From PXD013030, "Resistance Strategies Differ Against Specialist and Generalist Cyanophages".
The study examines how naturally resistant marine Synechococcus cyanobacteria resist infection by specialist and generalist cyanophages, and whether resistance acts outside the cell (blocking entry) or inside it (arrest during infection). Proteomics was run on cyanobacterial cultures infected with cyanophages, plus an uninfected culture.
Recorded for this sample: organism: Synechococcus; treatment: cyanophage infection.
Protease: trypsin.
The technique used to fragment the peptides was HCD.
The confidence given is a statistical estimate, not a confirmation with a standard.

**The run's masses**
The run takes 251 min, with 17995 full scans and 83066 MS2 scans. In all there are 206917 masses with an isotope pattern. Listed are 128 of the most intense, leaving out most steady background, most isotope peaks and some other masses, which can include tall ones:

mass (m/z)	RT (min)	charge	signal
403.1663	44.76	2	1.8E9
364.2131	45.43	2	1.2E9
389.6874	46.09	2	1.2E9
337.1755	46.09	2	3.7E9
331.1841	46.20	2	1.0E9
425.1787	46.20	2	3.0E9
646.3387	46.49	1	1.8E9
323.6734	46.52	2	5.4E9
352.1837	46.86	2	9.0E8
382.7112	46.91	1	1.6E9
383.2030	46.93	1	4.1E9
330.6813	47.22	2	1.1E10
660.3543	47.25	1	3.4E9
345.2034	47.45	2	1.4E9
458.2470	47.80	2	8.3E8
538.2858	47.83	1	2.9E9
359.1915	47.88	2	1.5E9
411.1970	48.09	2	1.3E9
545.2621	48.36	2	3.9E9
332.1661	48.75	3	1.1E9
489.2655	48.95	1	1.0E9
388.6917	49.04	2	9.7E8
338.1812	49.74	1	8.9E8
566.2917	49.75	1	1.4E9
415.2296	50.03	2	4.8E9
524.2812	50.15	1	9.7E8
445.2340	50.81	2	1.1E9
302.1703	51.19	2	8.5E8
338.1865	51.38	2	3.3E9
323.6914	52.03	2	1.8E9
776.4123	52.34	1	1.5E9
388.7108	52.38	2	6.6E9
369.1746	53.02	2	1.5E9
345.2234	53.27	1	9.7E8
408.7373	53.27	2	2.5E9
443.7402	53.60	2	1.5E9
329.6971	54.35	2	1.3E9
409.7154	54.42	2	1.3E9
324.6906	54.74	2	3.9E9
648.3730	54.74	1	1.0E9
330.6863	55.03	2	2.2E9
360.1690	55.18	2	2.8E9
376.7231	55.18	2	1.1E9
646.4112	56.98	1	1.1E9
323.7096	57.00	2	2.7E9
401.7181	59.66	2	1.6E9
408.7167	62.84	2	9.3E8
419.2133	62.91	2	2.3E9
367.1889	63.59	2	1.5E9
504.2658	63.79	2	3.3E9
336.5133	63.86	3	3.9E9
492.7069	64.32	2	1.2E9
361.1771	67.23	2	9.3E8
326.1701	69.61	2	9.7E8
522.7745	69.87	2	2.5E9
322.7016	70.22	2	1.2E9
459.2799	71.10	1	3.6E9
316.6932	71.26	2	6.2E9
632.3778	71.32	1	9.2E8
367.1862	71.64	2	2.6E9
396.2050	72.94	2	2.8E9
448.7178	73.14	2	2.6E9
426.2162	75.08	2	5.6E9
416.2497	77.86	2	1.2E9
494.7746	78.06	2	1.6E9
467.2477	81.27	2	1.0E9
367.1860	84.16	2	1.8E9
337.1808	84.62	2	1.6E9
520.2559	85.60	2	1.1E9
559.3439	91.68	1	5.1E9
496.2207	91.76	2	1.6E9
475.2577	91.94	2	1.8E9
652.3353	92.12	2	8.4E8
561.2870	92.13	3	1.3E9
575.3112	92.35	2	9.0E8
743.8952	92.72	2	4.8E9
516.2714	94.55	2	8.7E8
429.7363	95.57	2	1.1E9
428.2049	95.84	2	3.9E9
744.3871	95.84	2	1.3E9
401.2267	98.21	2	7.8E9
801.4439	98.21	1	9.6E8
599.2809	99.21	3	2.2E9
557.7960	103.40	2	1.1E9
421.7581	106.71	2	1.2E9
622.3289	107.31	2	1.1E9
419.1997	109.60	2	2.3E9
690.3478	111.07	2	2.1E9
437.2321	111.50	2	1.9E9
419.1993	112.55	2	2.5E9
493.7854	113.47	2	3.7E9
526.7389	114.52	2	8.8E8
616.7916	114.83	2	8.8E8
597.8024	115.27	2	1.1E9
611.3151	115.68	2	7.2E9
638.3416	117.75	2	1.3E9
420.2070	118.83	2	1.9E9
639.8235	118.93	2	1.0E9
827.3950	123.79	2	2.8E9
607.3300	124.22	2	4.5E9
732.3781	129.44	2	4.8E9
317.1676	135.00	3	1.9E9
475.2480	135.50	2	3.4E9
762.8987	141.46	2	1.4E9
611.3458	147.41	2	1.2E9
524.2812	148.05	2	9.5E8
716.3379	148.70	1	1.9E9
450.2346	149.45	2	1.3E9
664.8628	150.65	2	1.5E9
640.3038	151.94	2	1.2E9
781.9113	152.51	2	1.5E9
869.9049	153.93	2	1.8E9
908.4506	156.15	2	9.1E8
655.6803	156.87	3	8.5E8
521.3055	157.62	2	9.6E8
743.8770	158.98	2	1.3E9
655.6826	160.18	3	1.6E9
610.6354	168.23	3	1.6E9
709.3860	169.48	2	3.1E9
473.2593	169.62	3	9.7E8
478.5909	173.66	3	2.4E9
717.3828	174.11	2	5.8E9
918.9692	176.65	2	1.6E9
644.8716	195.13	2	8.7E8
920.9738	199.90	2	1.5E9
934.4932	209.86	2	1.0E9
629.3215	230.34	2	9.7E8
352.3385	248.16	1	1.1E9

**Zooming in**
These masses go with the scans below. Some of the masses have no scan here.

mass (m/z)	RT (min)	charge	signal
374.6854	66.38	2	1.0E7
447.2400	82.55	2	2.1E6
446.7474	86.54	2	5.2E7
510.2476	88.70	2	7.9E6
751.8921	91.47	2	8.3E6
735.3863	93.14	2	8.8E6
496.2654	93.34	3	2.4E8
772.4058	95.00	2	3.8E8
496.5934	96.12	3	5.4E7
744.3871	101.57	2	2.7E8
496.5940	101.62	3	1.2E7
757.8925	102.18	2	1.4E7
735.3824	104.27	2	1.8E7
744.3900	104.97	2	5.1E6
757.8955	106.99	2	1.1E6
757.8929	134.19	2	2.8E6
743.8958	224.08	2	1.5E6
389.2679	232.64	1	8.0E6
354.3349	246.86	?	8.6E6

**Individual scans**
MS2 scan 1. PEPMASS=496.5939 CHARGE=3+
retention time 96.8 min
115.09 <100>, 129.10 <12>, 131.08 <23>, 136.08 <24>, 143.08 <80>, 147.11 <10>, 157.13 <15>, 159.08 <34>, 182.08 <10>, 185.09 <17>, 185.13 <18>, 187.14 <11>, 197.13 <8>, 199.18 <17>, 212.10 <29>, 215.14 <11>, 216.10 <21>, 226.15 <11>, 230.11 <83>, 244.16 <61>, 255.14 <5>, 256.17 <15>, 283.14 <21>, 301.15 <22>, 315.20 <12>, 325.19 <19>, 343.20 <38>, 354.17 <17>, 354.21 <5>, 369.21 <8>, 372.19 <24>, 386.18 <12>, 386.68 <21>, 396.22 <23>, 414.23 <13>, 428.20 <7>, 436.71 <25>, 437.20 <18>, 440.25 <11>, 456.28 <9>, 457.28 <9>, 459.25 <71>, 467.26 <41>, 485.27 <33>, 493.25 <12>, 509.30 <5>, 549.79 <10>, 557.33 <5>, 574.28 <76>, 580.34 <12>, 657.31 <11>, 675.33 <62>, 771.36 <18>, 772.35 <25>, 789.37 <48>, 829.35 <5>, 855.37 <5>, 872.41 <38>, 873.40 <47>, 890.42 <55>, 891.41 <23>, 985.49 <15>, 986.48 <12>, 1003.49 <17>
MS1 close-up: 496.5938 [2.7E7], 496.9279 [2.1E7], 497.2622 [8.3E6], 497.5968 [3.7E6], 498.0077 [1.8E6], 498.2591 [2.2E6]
Putative peptide: AASAALITNTN(deam)SQPK [0.99]
Fragment annotation:
115.09  a2
129.10  y1-18
131.08  int(AS-28)
143.08  b2
147.11  y1
157.13  int(AL-28)
159.08  int(AS)
185.13  int(AL)
187.14  int(IT-28)
197.13  int(IT-18)
212.10  b3-18
215.14  int(IT)
216.10  int(TN)
226.15  y2-18
230.11  b3
244.16  y2
256.17  int(AAL)
283.14  b4-18
301.15  b4
343.20  int(SAAL)
354.17  b5-18
354.21  y3-18
372.19  b5
386.18  y7-18(2+)
386.68  y7-17(2+)
436.71  y8-18(2+)
437.20  y8-17(2+)
457.28  a6
459.25  y4
467.26  b6-18
485.27  b6
493.25  y9-18(2+)
549.79  y10-18(2+)
574.28  y5
580.34  b7-18
657.31  y6-18
675.33  y6
771.36  y7-18
772.35  y7-17
789.37  y7
872.41  y8-18
873.40  y8-17
890.42  y8
985.49  y9-18
986.48  y9-17
1003.49  y9

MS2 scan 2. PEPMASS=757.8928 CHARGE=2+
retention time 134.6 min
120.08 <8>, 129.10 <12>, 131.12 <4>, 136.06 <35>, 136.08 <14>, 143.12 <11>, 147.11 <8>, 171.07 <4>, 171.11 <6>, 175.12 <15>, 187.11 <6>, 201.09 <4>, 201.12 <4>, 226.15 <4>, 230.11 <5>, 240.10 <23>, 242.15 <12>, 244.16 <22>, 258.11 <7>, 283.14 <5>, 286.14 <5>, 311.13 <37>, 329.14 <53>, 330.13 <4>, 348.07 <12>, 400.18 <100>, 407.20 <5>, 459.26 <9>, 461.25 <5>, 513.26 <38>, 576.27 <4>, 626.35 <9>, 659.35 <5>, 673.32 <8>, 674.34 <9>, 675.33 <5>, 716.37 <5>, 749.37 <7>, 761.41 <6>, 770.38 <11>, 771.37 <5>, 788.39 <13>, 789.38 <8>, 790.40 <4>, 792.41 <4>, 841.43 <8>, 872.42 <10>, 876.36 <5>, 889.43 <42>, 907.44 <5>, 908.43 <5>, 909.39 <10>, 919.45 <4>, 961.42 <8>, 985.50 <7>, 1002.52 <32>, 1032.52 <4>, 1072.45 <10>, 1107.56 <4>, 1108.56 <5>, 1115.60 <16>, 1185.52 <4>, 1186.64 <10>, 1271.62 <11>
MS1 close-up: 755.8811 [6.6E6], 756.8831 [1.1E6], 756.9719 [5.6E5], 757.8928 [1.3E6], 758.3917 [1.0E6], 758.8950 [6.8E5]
Compared with scan 1, this peptide measures about 27.01 Da heavier. The peaks in common include scan 1's y1, y2 and y4.
Putative peptide: (fo)-AASAALITNTNSQPK [0.85]
Fragment annotation:
129.10  y1-18
147.11  y1
171.07  b2
226.15  y2-18
230.11  a3
240.10  b3-18
244.16  y2
258.11  b3
311.13  b4-18
329.14  b4
400.18  b5
459.26  y4
513.26  b6
626.35  b7
674.34  y6
770.38  y7-18
788.39  y7
889.43  y8
1002.52  y9
1115.60  y10
1186.64  y11
1271.62  b13

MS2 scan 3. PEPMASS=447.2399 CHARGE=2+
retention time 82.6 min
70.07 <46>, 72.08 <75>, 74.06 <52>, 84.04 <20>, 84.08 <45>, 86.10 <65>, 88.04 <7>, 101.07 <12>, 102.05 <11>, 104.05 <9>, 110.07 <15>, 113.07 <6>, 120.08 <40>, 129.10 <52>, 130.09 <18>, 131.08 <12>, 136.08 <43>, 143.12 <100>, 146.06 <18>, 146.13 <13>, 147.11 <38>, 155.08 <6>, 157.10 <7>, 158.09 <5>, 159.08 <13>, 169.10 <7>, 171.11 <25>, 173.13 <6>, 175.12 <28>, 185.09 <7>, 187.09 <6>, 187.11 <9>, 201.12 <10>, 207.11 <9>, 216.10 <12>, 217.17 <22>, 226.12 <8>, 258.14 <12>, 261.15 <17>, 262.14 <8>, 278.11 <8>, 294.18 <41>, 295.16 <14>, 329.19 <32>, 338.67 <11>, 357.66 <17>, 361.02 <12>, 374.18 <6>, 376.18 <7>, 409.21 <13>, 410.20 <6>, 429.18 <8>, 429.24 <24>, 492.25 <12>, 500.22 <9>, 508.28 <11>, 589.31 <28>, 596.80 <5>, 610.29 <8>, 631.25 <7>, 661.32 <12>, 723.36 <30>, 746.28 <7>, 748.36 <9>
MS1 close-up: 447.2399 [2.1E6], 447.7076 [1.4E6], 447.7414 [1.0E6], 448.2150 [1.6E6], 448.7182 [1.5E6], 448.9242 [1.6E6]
Putative peptide: AVSQVN(deam)FK [0.99]
Fragment annotation:
72.08  immonium V
84.04  immonium Q-17
84.08  immonium K-17
101.07  immonium Q
120.08  immonium F
129.10  y1-18
130.09  y1-17
143.12  a2
147.11  y1
171.11  b2
258.14  b3
294.18  y2
409.21  y3
508.28  y4
723.36  y6

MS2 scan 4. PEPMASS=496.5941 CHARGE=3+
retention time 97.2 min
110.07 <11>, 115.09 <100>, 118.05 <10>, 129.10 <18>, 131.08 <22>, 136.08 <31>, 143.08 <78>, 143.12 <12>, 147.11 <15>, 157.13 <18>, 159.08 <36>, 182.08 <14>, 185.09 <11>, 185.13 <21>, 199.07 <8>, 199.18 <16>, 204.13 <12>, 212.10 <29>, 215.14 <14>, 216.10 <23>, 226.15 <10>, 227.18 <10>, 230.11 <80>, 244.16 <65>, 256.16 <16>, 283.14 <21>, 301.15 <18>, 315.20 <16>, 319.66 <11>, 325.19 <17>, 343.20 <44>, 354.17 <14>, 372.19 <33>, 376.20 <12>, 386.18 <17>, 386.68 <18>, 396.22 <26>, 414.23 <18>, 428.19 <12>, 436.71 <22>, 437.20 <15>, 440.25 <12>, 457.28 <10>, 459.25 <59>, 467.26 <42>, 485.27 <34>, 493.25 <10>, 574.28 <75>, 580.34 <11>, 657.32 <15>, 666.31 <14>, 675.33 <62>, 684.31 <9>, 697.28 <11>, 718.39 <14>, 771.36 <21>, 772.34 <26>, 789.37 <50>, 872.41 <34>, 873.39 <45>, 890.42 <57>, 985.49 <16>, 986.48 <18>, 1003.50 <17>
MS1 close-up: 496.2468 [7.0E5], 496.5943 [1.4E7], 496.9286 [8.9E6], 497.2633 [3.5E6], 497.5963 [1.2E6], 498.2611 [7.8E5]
Same precursor as scan 1 and at about the same time. Shared peaks include that scan's y1, y2, y4, y5, y6, y7, y8 and y9.
Putative peptide: AASAALITNTN(deam)SQPK [0.99]
Fragment annotation:
115.09  a2
129.10  y1-18
131.08  int(AS-28)
143.08  b2
147.11  y1
157.13  int(AL-28)
159.08  int(AS)
185.13  int(AL)
199.18  int(LI-28)
212.10  b3-18
215.14  int(IT)
216.10  int(TN)
226.15  y2-18
227.18  int(LI)
230.11  b3
244.16  y2
256.16  int(AAL)
283.14  b4-18
301.15  b4
343.20  int(SAAL)
354.17  b5-18
372.19  b5
386.18  y7-18(2+)
386.68  y7-17(2+)
436.71  y8-18(2+)
437.20  y8-17(2+)
457.28  a6
459.25  y4
467.26  b6-18
485.27  b6
493.25  y9-18(2+)
574.28  y5
580.34  b7-18
657.32  y6-18
675.33  y6
771.36  y7-18
772.34  y7-17
789.37  y7
872.41  y8-18
873.39  y8-17
890.42  y8
985.49  y9-18
986.48  y9-17
1003.50  y9

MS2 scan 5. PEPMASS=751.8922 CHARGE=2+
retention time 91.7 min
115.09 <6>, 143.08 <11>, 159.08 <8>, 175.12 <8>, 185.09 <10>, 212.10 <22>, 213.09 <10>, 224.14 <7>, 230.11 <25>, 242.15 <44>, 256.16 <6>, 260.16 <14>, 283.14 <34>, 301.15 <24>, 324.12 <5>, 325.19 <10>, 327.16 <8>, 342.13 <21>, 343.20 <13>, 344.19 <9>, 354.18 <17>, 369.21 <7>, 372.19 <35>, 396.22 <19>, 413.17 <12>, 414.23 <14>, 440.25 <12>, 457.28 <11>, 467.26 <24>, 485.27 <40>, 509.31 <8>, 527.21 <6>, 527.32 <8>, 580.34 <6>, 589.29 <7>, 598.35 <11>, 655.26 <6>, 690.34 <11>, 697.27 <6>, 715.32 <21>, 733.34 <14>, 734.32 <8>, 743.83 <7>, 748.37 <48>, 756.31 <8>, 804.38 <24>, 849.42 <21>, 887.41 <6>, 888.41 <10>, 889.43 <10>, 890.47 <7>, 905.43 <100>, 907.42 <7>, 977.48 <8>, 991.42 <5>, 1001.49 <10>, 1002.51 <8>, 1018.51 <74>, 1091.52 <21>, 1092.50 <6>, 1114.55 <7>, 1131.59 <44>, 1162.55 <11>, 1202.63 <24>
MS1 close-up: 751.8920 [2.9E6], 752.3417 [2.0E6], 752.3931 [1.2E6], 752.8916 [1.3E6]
Against scan 4, the neutral mass is about 15.01 Da heavier. Recurring here: scan 4's b2, b3, b4, b5 and b6. Shifted by that mass: that scan's y5 to 589.29, y6 to 690.34, y7 to 804.38, y8 to 905.43, y9 to 1018.51.
Putative peptide: AASAALITNTNSQP(ox)K [0.75]
Fragment annotation:
115.09  a2
143.08  b2
159.08  int(AS)
212.10  b3-18
230.11  b3
242.15  y2-18
256.16  int(AAL)
260.16  y2
283.14  b4-18
301.15  b4
343.20  int(SAAL)
344.19  a5
354.18  b5-18
372.19  b5
467.26  b6-18
485.27  b6
580.34  b7-18
589.29  y5
598.35  b7
690.34  y6
804.38  y7
888.41  y8-17
905.43  y8
1001.49  y9-17
1018.51  y9
1131.59  y10
1202.63  y11

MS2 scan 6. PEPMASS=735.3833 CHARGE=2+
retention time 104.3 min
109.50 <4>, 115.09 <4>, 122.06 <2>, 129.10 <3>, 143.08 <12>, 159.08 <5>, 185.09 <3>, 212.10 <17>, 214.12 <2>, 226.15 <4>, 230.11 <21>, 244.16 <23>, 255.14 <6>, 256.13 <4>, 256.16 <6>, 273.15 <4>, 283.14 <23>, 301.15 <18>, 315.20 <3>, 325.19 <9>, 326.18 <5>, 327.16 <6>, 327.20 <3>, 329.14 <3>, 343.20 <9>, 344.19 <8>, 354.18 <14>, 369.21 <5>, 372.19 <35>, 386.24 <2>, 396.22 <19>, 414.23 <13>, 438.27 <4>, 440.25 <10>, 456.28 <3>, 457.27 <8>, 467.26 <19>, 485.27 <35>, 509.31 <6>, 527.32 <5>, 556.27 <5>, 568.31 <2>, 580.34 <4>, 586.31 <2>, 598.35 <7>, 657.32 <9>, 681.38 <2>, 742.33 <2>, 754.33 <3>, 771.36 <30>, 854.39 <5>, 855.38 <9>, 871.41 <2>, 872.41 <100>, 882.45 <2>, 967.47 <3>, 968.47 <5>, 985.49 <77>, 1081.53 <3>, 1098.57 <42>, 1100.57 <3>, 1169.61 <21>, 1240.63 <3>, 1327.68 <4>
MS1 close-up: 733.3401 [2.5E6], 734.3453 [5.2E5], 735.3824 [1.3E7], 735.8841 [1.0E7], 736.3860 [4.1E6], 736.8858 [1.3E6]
Against scan 1, the neutral mass is about 18.01 Da lighter. Recurring here: scan 1's b2, b3, b4, b5, b6 and y2. Shifted by that mass: scan 1's y5 to 556.27, y6 to 657.32, y7 to 771.36, y8 to 872.41, y9 to 985.49.
Putative peptide: AASAALITNTN(-nh3)SQPK [0.60]; else AASAALITNTNSQ(-nh3)PK [0.15]
Fragment annotation, taking the likeliest candidate:
115.09  a2
129.10  y1-18
143.08  b2
159.08  int(AS)
212.10  b3-18
226.15  y2-18
230.11  b3
244.16  y2
256.16  int(AAL)
273.15  a4
283.14  b4-18
301.15  b4
343.20  int(SAAL)
344.19  a5
354.18  b5-18
372.19  b5
457.27  a6
467.26  b6-18
485.27  b6
556.27  y5
580.34  b7-18
598.35  b7
657.32  y6
681.38  b8-18
754.33  y7-17
771.36  y7
854.39  y8-18
855.38  y8-17
872.41  y8
968.47  y9-17
985.49  y9
1098.57  y10
1169.61  y11
1327.68  y13

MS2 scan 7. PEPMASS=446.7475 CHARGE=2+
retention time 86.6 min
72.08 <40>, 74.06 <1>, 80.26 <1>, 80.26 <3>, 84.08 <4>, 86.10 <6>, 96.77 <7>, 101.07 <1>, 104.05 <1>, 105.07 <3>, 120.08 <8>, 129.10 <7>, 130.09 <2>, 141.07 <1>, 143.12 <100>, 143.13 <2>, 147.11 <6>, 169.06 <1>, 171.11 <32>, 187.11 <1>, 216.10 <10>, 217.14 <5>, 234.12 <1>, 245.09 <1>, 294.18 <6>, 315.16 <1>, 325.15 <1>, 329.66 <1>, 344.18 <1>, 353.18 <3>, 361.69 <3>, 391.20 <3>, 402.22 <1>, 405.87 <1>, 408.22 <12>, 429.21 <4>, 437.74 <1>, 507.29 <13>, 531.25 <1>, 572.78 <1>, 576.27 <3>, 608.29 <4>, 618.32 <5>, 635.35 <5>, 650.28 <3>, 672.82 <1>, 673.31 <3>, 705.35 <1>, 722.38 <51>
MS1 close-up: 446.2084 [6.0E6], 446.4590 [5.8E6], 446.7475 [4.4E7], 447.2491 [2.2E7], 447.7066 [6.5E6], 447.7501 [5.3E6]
Compared with scan 3, this peptide measures about 0.98 Da lighter. Recurring here: scan 3's b2, y1 and y2. Moved by the same mass: that scan's y3 to 408.22, y4 to 507.29, y6 to 722.38.
Putative peptide: AVSQVNFK [0.99]
Fragment annotation:
72.08  immonium V
84.08  immonium K-17
101.07  immonium Q
120.08  immonium F
129.10  y1-18
130.09  y1-17
143.12  a2
147.11  y1
171.11  b2
187.11  int(VS)
216.10  int(SQ)
294.18  y2
315.16  int(VSQ)
353.18  y6-17(2+)
361.69  y6(2+)
391.20  y3-17
402.22  y7-18(2+)
408.22  y3
437.74  p-18(2+)
507.29  y4
618.32  y5-17
635.35  y5
705.35  y6-17
722.38  y6

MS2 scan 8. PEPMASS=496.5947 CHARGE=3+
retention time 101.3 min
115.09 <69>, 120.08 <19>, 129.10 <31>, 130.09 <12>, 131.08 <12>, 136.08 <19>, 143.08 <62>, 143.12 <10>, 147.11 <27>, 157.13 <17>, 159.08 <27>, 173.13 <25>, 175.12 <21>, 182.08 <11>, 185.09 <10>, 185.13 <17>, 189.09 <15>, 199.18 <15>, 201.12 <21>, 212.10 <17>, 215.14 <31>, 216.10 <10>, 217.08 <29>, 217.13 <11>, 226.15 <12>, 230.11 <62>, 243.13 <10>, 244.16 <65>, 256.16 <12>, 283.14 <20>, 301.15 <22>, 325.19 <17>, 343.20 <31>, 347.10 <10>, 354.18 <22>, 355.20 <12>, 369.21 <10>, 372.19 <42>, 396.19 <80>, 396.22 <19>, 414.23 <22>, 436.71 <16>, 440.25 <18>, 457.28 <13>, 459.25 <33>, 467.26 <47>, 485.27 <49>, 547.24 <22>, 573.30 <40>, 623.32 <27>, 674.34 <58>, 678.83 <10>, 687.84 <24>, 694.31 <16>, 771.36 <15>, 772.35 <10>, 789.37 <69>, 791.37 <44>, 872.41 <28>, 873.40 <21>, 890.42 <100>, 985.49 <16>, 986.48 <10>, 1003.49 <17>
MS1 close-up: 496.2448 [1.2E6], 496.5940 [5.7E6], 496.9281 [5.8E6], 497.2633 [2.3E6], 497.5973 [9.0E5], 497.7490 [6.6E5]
Same precursor as scan 4, but 4 min later. A modification may sit on another residue here, which would move the fragments between the two sites. Shared peaks include scan 4's b5, b6, y1, y2, y4, y7, y8 and y9.
Putative peptide: AASAALITN(deam)TNSQPK [0.99]
Fragment annotation:
115.09  a2
129.10  y1-18
130.09  y1-17
131.08  int(AS-28)
143.08  b2
147.11  y1
157.13  int(AL-28)
159.08  int(AS)
185.13  int(AL)
189.09  int(TN(deam)-28)
212.10  b3-18
215.14  int(IT)
216.10  int(TN)
217.08  int(TN(deam))
226.15  y2-18
230.11  b3
244.16  y2
256.16  int(AAL)
283.14  b4-18
301.15  b4
343.20  int(SAAL)
354.18  b5-18
355.20  y3-17
372.19  b5
436.71  y8-18(2+)
457.28  a6
459.25  y4
467.26  b6-18
485.27  b6
573.30  y5
674.34  y6
771.36  y7-18
772.35  y7-17
789.37  y7
872.41  y8-18
890.42  y8
985.49  y9-18
986.48  y9-17
1003.49  y9

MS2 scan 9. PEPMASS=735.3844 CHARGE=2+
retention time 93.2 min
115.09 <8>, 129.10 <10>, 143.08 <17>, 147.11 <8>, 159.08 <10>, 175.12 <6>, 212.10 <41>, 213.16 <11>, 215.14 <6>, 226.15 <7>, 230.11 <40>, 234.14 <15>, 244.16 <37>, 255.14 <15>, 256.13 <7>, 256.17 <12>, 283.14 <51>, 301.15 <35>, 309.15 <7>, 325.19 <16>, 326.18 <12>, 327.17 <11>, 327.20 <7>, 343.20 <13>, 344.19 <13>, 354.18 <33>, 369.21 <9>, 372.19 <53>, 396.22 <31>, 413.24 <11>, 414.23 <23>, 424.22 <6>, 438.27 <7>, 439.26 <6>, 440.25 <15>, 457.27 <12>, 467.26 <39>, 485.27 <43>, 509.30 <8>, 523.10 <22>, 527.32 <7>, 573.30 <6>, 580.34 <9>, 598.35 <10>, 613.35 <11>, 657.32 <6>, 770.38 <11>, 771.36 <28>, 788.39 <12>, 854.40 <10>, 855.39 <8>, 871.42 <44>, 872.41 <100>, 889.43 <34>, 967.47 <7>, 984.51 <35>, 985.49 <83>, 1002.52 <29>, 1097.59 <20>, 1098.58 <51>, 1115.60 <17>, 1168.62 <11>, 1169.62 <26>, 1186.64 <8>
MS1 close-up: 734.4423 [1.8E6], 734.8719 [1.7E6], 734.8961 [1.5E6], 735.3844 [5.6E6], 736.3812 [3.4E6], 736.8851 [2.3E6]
Putative peptide: none found

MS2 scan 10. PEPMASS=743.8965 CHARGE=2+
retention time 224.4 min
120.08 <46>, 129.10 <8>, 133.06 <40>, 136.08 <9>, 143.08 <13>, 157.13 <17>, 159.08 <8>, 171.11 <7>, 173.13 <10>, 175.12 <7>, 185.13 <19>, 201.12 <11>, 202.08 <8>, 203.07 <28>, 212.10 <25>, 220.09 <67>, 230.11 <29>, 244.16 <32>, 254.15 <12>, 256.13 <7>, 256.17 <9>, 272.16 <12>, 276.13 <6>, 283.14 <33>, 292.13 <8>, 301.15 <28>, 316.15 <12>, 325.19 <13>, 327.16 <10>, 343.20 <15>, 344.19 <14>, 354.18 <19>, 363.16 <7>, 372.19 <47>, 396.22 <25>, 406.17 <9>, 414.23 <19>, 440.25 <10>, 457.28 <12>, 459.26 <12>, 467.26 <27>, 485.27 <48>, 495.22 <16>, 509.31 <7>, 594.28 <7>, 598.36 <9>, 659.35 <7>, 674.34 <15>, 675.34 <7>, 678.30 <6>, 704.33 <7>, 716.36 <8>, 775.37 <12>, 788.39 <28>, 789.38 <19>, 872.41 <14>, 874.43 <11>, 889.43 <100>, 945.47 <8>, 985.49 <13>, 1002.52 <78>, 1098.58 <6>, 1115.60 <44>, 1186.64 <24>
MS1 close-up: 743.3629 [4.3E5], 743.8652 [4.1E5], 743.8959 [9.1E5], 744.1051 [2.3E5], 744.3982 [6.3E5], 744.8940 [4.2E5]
Relative to scan 1, the neutral mass is about 0.98 Da lighter. Shared peaks include scan 1's b2, b3, b4, b5, b6, y2 and y4. Moved by the same mass: that scan's y6 to 674.34, y7 to 788.39, y8 to 889.43, y9 to 1002.52.
Putative peptide: AASAALITNTNSQPK [0.99]
Fragment annotation:
129.10  y1-18
143.08  b2
157.13  int(AL-28)
159.08  int(AS)
185.13  int(AL)
202.08  int(NS)
212.10  b3-18
230.11  b3
244.16  y2
256.17  int(AAL)
283.14  b4-18
301.15  b4
343.20  int(SAAL)
344.19  a5
354.18  b5-18
372.19  b5
457.28  a6
459.26  y4
467.26  b6-18
485.27  b6
598.36  b7
674.34  y6
788.39  y7
872.41  y8-17
889.43  y8
985.49  y9-17
1002.52  y9
1098.58  y10-17
1115.60  y10
1186.64  y11

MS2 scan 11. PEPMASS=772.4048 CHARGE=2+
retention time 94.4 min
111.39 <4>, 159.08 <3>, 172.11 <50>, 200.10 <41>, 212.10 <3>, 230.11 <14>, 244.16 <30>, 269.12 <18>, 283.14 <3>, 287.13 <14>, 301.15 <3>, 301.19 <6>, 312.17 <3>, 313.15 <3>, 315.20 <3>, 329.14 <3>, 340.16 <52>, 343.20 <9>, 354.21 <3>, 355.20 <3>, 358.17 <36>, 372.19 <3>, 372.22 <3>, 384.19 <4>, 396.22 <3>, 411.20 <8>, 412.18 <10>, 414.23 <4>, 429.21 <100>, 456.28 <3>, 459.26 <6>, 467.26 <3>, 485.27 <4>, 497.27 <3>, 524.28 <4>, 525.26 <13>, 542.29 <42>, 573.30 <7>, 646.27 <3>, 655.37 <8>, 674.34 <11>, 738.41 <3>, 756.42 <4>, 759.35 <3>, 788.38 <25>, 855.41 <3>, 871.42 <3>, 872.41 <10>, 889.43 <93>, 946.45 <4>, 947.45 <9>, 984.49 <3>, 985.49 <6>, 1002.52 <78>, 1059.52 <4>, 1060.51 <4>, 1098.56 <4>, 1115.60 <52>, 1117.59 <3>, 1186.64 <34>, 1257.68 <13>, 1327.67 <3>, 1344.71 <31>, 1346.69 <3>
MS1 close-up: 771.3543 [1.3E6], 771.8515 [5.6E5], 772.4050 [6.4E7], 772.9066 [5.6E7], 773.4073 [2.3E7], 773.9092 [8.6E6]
Against scan 10, the neutral mass is about 57.02 Da heavier. The peaks in common include scan 10's y2, y4, y6, y7, y8, y9, y10 and y11. Shifted by that mass: that scan's b2 to 200.10, b3 to 287.13, b4 to 358.17, b5 to 429.21, b6 to 542.29.
Putative peptide: (cam)-AASAALITNTNSQPK [0.55]
Fragment annotation:
159.08  int(AS)
172.11  a2
200.10  b2
212.10  int(ASA-18)
230.11  int(ASA)
244.16  y2
269.12  b3-18
287.13  b3
301.15  int(ASAA)
313.15  int(SQP)
340.16  b4-18
343.20  int(SAAL)
354.21  y3-18
355.20  y3-17
358.17  b4
372.22  y3
411.20  b5-18
429.21  b5
459.26  y4
524.28  b6-18
542.29  b6
573.30  y5
655.37  b7
674.34  y6
738.41  b8-18
756.42  b8
788.38  y7
871.42  y8-18
872.41  y8-17
889.43  y8
985.49  y9-17
1002.52  y9
1115.60  y10
1186.64  y11
1257.68  y12
1344.71  y13

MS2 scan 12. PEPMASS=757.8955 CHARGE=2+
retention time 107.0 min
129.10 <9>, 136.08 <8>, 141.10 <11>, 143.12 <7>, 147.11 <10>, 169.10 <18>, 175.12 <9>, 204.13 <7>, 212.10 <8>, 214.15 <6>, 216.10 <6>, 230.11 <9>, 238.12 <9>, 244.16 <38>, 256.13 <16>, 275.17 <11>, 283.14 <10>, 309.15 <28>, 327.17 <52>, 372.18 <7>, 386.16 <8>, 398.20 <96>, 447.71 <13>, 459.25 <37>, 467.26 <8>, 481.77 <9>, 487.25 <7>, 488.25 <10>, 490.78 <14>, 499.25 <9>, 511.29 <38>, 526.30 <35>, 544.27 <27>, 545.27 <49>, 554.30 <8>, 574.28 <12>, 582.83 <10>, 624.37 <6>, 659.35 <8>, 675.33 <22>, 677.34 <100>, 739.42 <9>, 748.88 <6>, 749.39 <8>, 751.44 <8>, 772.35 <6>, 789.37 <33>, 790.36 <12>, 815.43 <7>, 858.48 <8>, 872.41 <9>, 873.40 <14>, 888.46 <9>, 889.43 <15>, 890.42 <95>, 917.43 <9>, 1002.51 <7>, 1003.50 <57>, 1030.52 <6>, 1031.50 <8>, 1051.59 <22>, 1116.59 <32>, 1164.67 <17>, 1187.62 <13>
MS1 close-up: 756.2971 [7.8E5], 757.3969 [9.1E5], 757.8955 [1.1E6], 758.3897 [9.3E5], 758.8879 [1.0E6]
Putative peptide: AASAALITNTNS(fo)QPK [0.10]; else AASAALIT(fo)NTNSQPK [0.10]; else AASAALITNT(fo)NSQPK [0.10]
Fragment annotation, taking the likeliest candidate:
129.10  y1-18
147.11  y1
212.10  b3-18
230.11  b3
244.16  y2
283.14  b4-18
372.18  b5
467.26  b6-18
487.25  y4
748.88  p-18(2+)
917.43  y8
1030.52  y9

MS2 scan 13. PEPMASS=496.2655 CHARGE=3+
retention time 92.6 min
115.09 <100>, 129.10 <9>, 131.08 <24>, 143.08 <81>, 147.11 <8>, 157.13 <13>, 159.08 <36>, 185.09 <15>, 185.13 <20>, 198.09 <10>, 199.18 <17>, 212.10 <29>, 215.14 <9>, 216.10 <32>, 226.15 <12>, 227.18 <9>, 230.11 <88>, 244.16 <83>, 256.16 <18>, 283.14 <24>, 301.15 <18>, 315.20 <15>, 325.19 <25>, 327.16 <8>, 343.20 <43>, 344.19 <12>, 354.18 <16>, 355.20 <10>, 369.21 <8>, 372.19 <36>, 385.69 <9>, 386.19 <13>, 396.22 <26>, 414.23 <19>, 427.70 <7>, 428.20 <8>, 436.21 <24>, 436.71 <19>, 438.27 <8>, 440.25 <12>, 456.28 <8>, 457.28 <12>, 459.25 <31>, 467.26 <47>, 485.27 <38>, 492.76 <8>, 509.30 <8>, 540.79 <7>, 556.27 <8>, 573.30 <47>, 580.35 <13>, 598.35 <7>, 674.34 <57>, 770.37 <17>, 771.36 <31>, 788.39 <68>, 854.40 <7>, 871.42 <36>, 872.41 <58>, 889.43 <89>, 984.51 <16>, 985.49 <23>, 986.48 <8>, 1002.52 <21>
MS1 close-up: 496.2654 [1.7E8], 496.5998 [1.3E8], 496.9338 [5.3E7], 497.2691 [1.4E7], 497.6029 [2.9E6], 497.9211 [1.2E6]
The same neutral mass as scan 10, at another charge, but 132 min earlier. Shared peaks include that scan's b6, b7, y2, y4, y6, y7, y8 and y9.
Putative peptide: AASAALITNTNSQPK [0.99]
Fragment annotation:
115.09  a2
129.10  y1-18
131.08  int(AS-28)
143.08  b2
147.11  y1
157.13  int(AL-28)
159.08  int(AS)
185.13  int(AL)
198.09  int(TN-18)
199.18  int(LI-28)
212.10  b3-18
215.14  int(IT)
216.10  int(TN)
226.15  y2-18
227.18  int(LI)
230.11  b3
244.16  y2
256.16  int(AAL)
283.14  b4-18
301.15  b4
343.20  int(SAAL)
354.18  b5-18
355.20  y3-17
372.19  b5
385.69  y7-18(2+)
386.19  y7-17(2+)
436.21  y8-18(2+)
436.71  y8-17(2+)
457.28  a6
459.25  y4
467.26  b6-18
485.27  b6
492.76  y9-18(2+)
556.27  y5-17
573.30  y5
580.35  b7-18
598.35  b7
674.34  y6
770.37  y7-18
771.36  y7-17
788.39  y7
871.42  y8-18
872.41  y8-17
889.43  y8
984.51  y9-18
985.49  y9-17
1002.52  y9

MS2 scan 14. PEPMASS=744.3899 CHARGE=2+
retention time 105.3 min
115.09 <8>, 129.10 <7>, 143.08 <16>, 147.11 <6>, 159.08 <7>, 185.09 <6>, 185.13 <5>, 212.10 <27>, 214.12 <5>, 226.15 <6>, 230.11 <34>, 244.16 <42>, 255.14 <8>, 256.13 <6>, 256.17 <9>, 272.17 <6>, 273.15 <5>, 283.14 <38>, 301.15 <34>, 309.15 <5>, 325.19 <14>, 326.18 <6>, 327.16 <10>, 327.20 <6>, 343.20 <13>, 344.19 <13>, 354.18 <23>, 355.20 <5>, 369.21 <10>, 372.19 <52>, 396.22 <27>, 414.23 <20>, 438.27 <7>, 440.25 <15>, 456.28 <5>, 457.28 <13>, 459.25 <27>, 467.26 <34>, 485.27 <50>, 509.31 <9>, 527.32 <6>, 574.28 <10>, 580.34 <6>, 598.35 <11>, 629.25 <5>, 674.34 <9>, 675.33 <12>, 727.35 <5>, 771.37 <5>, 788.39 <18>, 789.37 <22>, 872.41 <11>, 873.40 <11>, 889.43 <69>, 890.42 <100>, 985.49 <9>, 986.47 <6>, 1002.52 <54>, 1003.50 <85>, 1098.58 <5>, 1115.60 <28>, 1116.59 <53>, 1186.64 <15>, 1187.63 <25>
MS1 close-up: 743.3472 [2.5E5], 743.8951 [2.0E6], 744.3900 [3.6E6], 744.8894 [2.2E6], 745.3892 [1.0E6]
Same neutral mass as scan 8, in a different charge state, but 4 min later. A modification may sit on another residue here, which would move the fragments between the two sites. The peaks in common include that scan's b5, b6, y1, y2, y4, y7, y8 and y9.
Putative peptide: AASAALITNTN(deam)SQPK [0.90]; else AASAALITN(deam)TNSQPK [0.05]
Fragment annotation, taking the likeliest candidate:
115.09  a2
129.10  y1-18
143.08  b2
147.11  y1
159.08  int(AS)
185.13  int(AL)
212.10  b3-18
226.15  y2-18
230.11  b3
244.16  y2
256.17  int(AAL)
273.15  a4
283.14  b4-18
301.15  b4
343.20  int(SAAL)
344.19  a5
354.18  b5-18
355.20  y3-17
372.19  b5
457.28  a6
459.25  y4
467.26  b6-18
485.27  b6
574.28  y5
580.34  b7-18
598.35  b7
675.33  y6
771.37  y7-18
789.37  y7
872.41  y8-18
873.40  y8-17
890.42  y8
985.49  y9-18
986.47  y9-17
1003.50  y9
1098.58  y10-18
1116.59  y10
1187.63  y11

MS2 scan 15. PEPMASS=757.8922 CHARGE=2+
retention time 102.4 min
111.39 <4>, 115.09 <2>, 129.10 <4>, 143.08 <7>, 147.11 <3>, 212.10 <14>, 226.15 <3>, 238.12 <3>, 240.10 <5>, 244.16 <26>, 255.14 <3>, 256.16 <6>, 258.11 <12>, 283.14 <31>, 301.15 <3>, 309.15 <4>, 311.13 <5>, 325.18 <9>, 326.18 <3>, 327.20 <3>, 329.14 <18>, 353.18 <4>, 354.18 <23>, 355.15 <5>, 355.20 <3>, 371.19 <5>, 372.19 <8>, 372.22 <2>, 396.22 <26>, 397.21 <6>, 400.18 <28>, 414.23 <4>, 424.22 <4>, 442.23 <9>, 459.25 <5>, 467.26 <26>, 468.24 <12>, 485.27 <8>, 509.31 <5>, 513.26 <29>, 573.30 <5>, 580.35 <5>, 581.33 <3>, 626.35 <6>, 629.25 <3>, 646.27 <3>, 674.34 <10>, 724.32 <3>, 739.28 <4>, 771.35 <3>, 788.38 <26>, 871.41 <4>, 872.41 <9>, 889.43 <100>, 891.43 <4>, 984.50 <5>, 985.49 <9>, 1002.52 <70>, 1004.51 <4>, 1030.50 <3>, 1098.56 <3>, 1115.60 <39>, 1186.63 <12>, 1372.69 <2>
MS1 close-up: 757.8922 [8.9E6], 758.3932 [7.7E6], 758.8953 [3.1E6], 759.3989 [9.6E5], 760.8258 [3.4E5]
The same precursor as scan 2, but 32 min earlier. A modification may sit on another residue here, which would move the fragments between the two sites. The peaks in common include that scan's y2, y4, y6, y7, y8, y9, y10 and y11.
Putative peptide: AAS(fo)AALITNTNSQPK [0.90]
Fragment annotation:
115.09  a2
129.10  y1-18
143.08  b2
147.11  y1
226.15  y2-18
240.10  b3-18
244.16  y2
256.16  int(AAL)
258.11  b3
301.15  a4
311.13  b4-18
329.14  b4
355.20  y3-17
371.19  int(S(fo)AAL)
372.19  a5
372.22  y3
400.18  b5
442.23  y4-17
459.25  y4
485.27  a6
513.26  b6
573.30  y5
626.35  b7
674.34  y6
771.35  y7-17
788.38  y7
872.41  y8-17
889.43  y8
984.50  y9-18
985.49  y9-17
1002.52  y9
1115.60  y10
1186.63  y11
1372.69  y13

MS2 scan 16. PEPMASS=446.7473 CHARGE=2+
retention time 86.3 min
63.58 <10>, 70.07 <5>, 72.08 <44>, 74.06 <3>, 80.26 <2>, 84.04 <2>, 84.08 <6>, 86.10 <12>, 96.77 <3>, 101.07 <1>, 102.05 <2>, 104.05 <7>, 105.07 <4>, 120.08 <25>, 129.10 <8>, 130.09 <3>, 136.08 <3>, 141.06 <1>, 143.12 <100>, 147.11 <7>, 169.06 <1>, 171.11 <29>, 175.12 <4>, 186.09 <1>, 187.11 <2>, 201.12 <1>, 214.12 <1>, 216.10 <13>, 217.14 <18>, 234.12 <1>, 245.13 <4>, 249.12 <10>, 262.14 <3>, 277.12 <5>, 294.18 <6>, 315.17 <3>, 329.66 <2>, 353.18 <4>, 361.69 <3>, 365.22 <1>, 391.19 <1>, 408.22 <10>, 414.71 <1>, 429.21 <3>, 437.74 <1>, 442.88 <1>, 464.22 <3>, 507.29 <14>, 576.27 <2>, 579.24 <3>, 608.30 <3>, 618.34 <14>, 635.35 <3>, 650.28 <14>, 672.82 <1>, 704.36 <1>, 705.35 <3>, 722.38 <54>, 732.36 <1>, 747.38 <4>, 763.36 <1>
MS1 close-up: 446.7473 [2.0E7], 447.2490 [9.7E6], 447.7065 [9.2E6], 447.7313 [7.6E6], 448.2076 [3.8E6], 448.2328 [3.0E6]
Same precursor as scan 7 and at about the same time. Recurring here: that scan's b2, y1, y2, y3, y4, y5, y6 and y6(2+).
Putative peptide: AVSQVNFK [0.99]
Fragment annotation:
72.08  immonium V
84.04  immonium Q-17
84.08  immonium K-17
101.07  immonium Q
120.08  immonium F
129.10  y1-18
130.09  y1-17
143.12  a2
147.11  y1
171.11  b2
187.11  int(VS)
214.12  int(VN)
216.10  int(SQ)
294.18  y2
315.17  int(VSQ)
353.18  y6-17(2+)
361.69  y6(2+)
391.19  y3-17
408.22  y3
437.74  p-18(2+)
507.29  y4
635.35  y5
705.35  y6-17
722.38  y6

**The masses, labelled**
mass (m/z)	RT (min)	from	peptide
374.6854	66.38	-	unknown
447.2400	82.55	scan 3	AVSQVN(deam)FK
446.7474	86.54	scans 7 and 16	AVSQVNFK
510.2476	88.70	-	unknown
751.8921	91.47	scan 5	AASAALITNTNSQP(ox)K (uncertain)
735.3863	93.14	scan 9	unknown
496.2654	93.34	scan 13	AASAALITNTNSQPK
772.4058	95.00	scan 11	(cam)-AASAALITNTNSQPK (uncertain)
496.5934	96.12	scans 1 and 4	AASAALITNTN(deam)SQPK
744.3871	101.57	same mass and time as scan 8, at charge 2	AASAALITN(deam)TNSQPK
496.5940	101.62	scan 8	AASAALITN(deam)TNSQPK
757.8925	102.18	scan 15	AAS(fo)AALITNTNSQPK
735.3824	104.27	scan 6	AASAALITNTN(-nh3)SQPK (uncertain)
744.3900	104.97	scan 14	AASAALITNTN(deam)SQPK (site uncertain)
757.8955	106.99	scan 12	AASAALITNTNS(fo)QPK (only a guess)
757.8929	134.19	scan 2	(fo)-AASAALITNTNSQPK
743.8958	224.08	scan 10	AASAALITNTNSQPK
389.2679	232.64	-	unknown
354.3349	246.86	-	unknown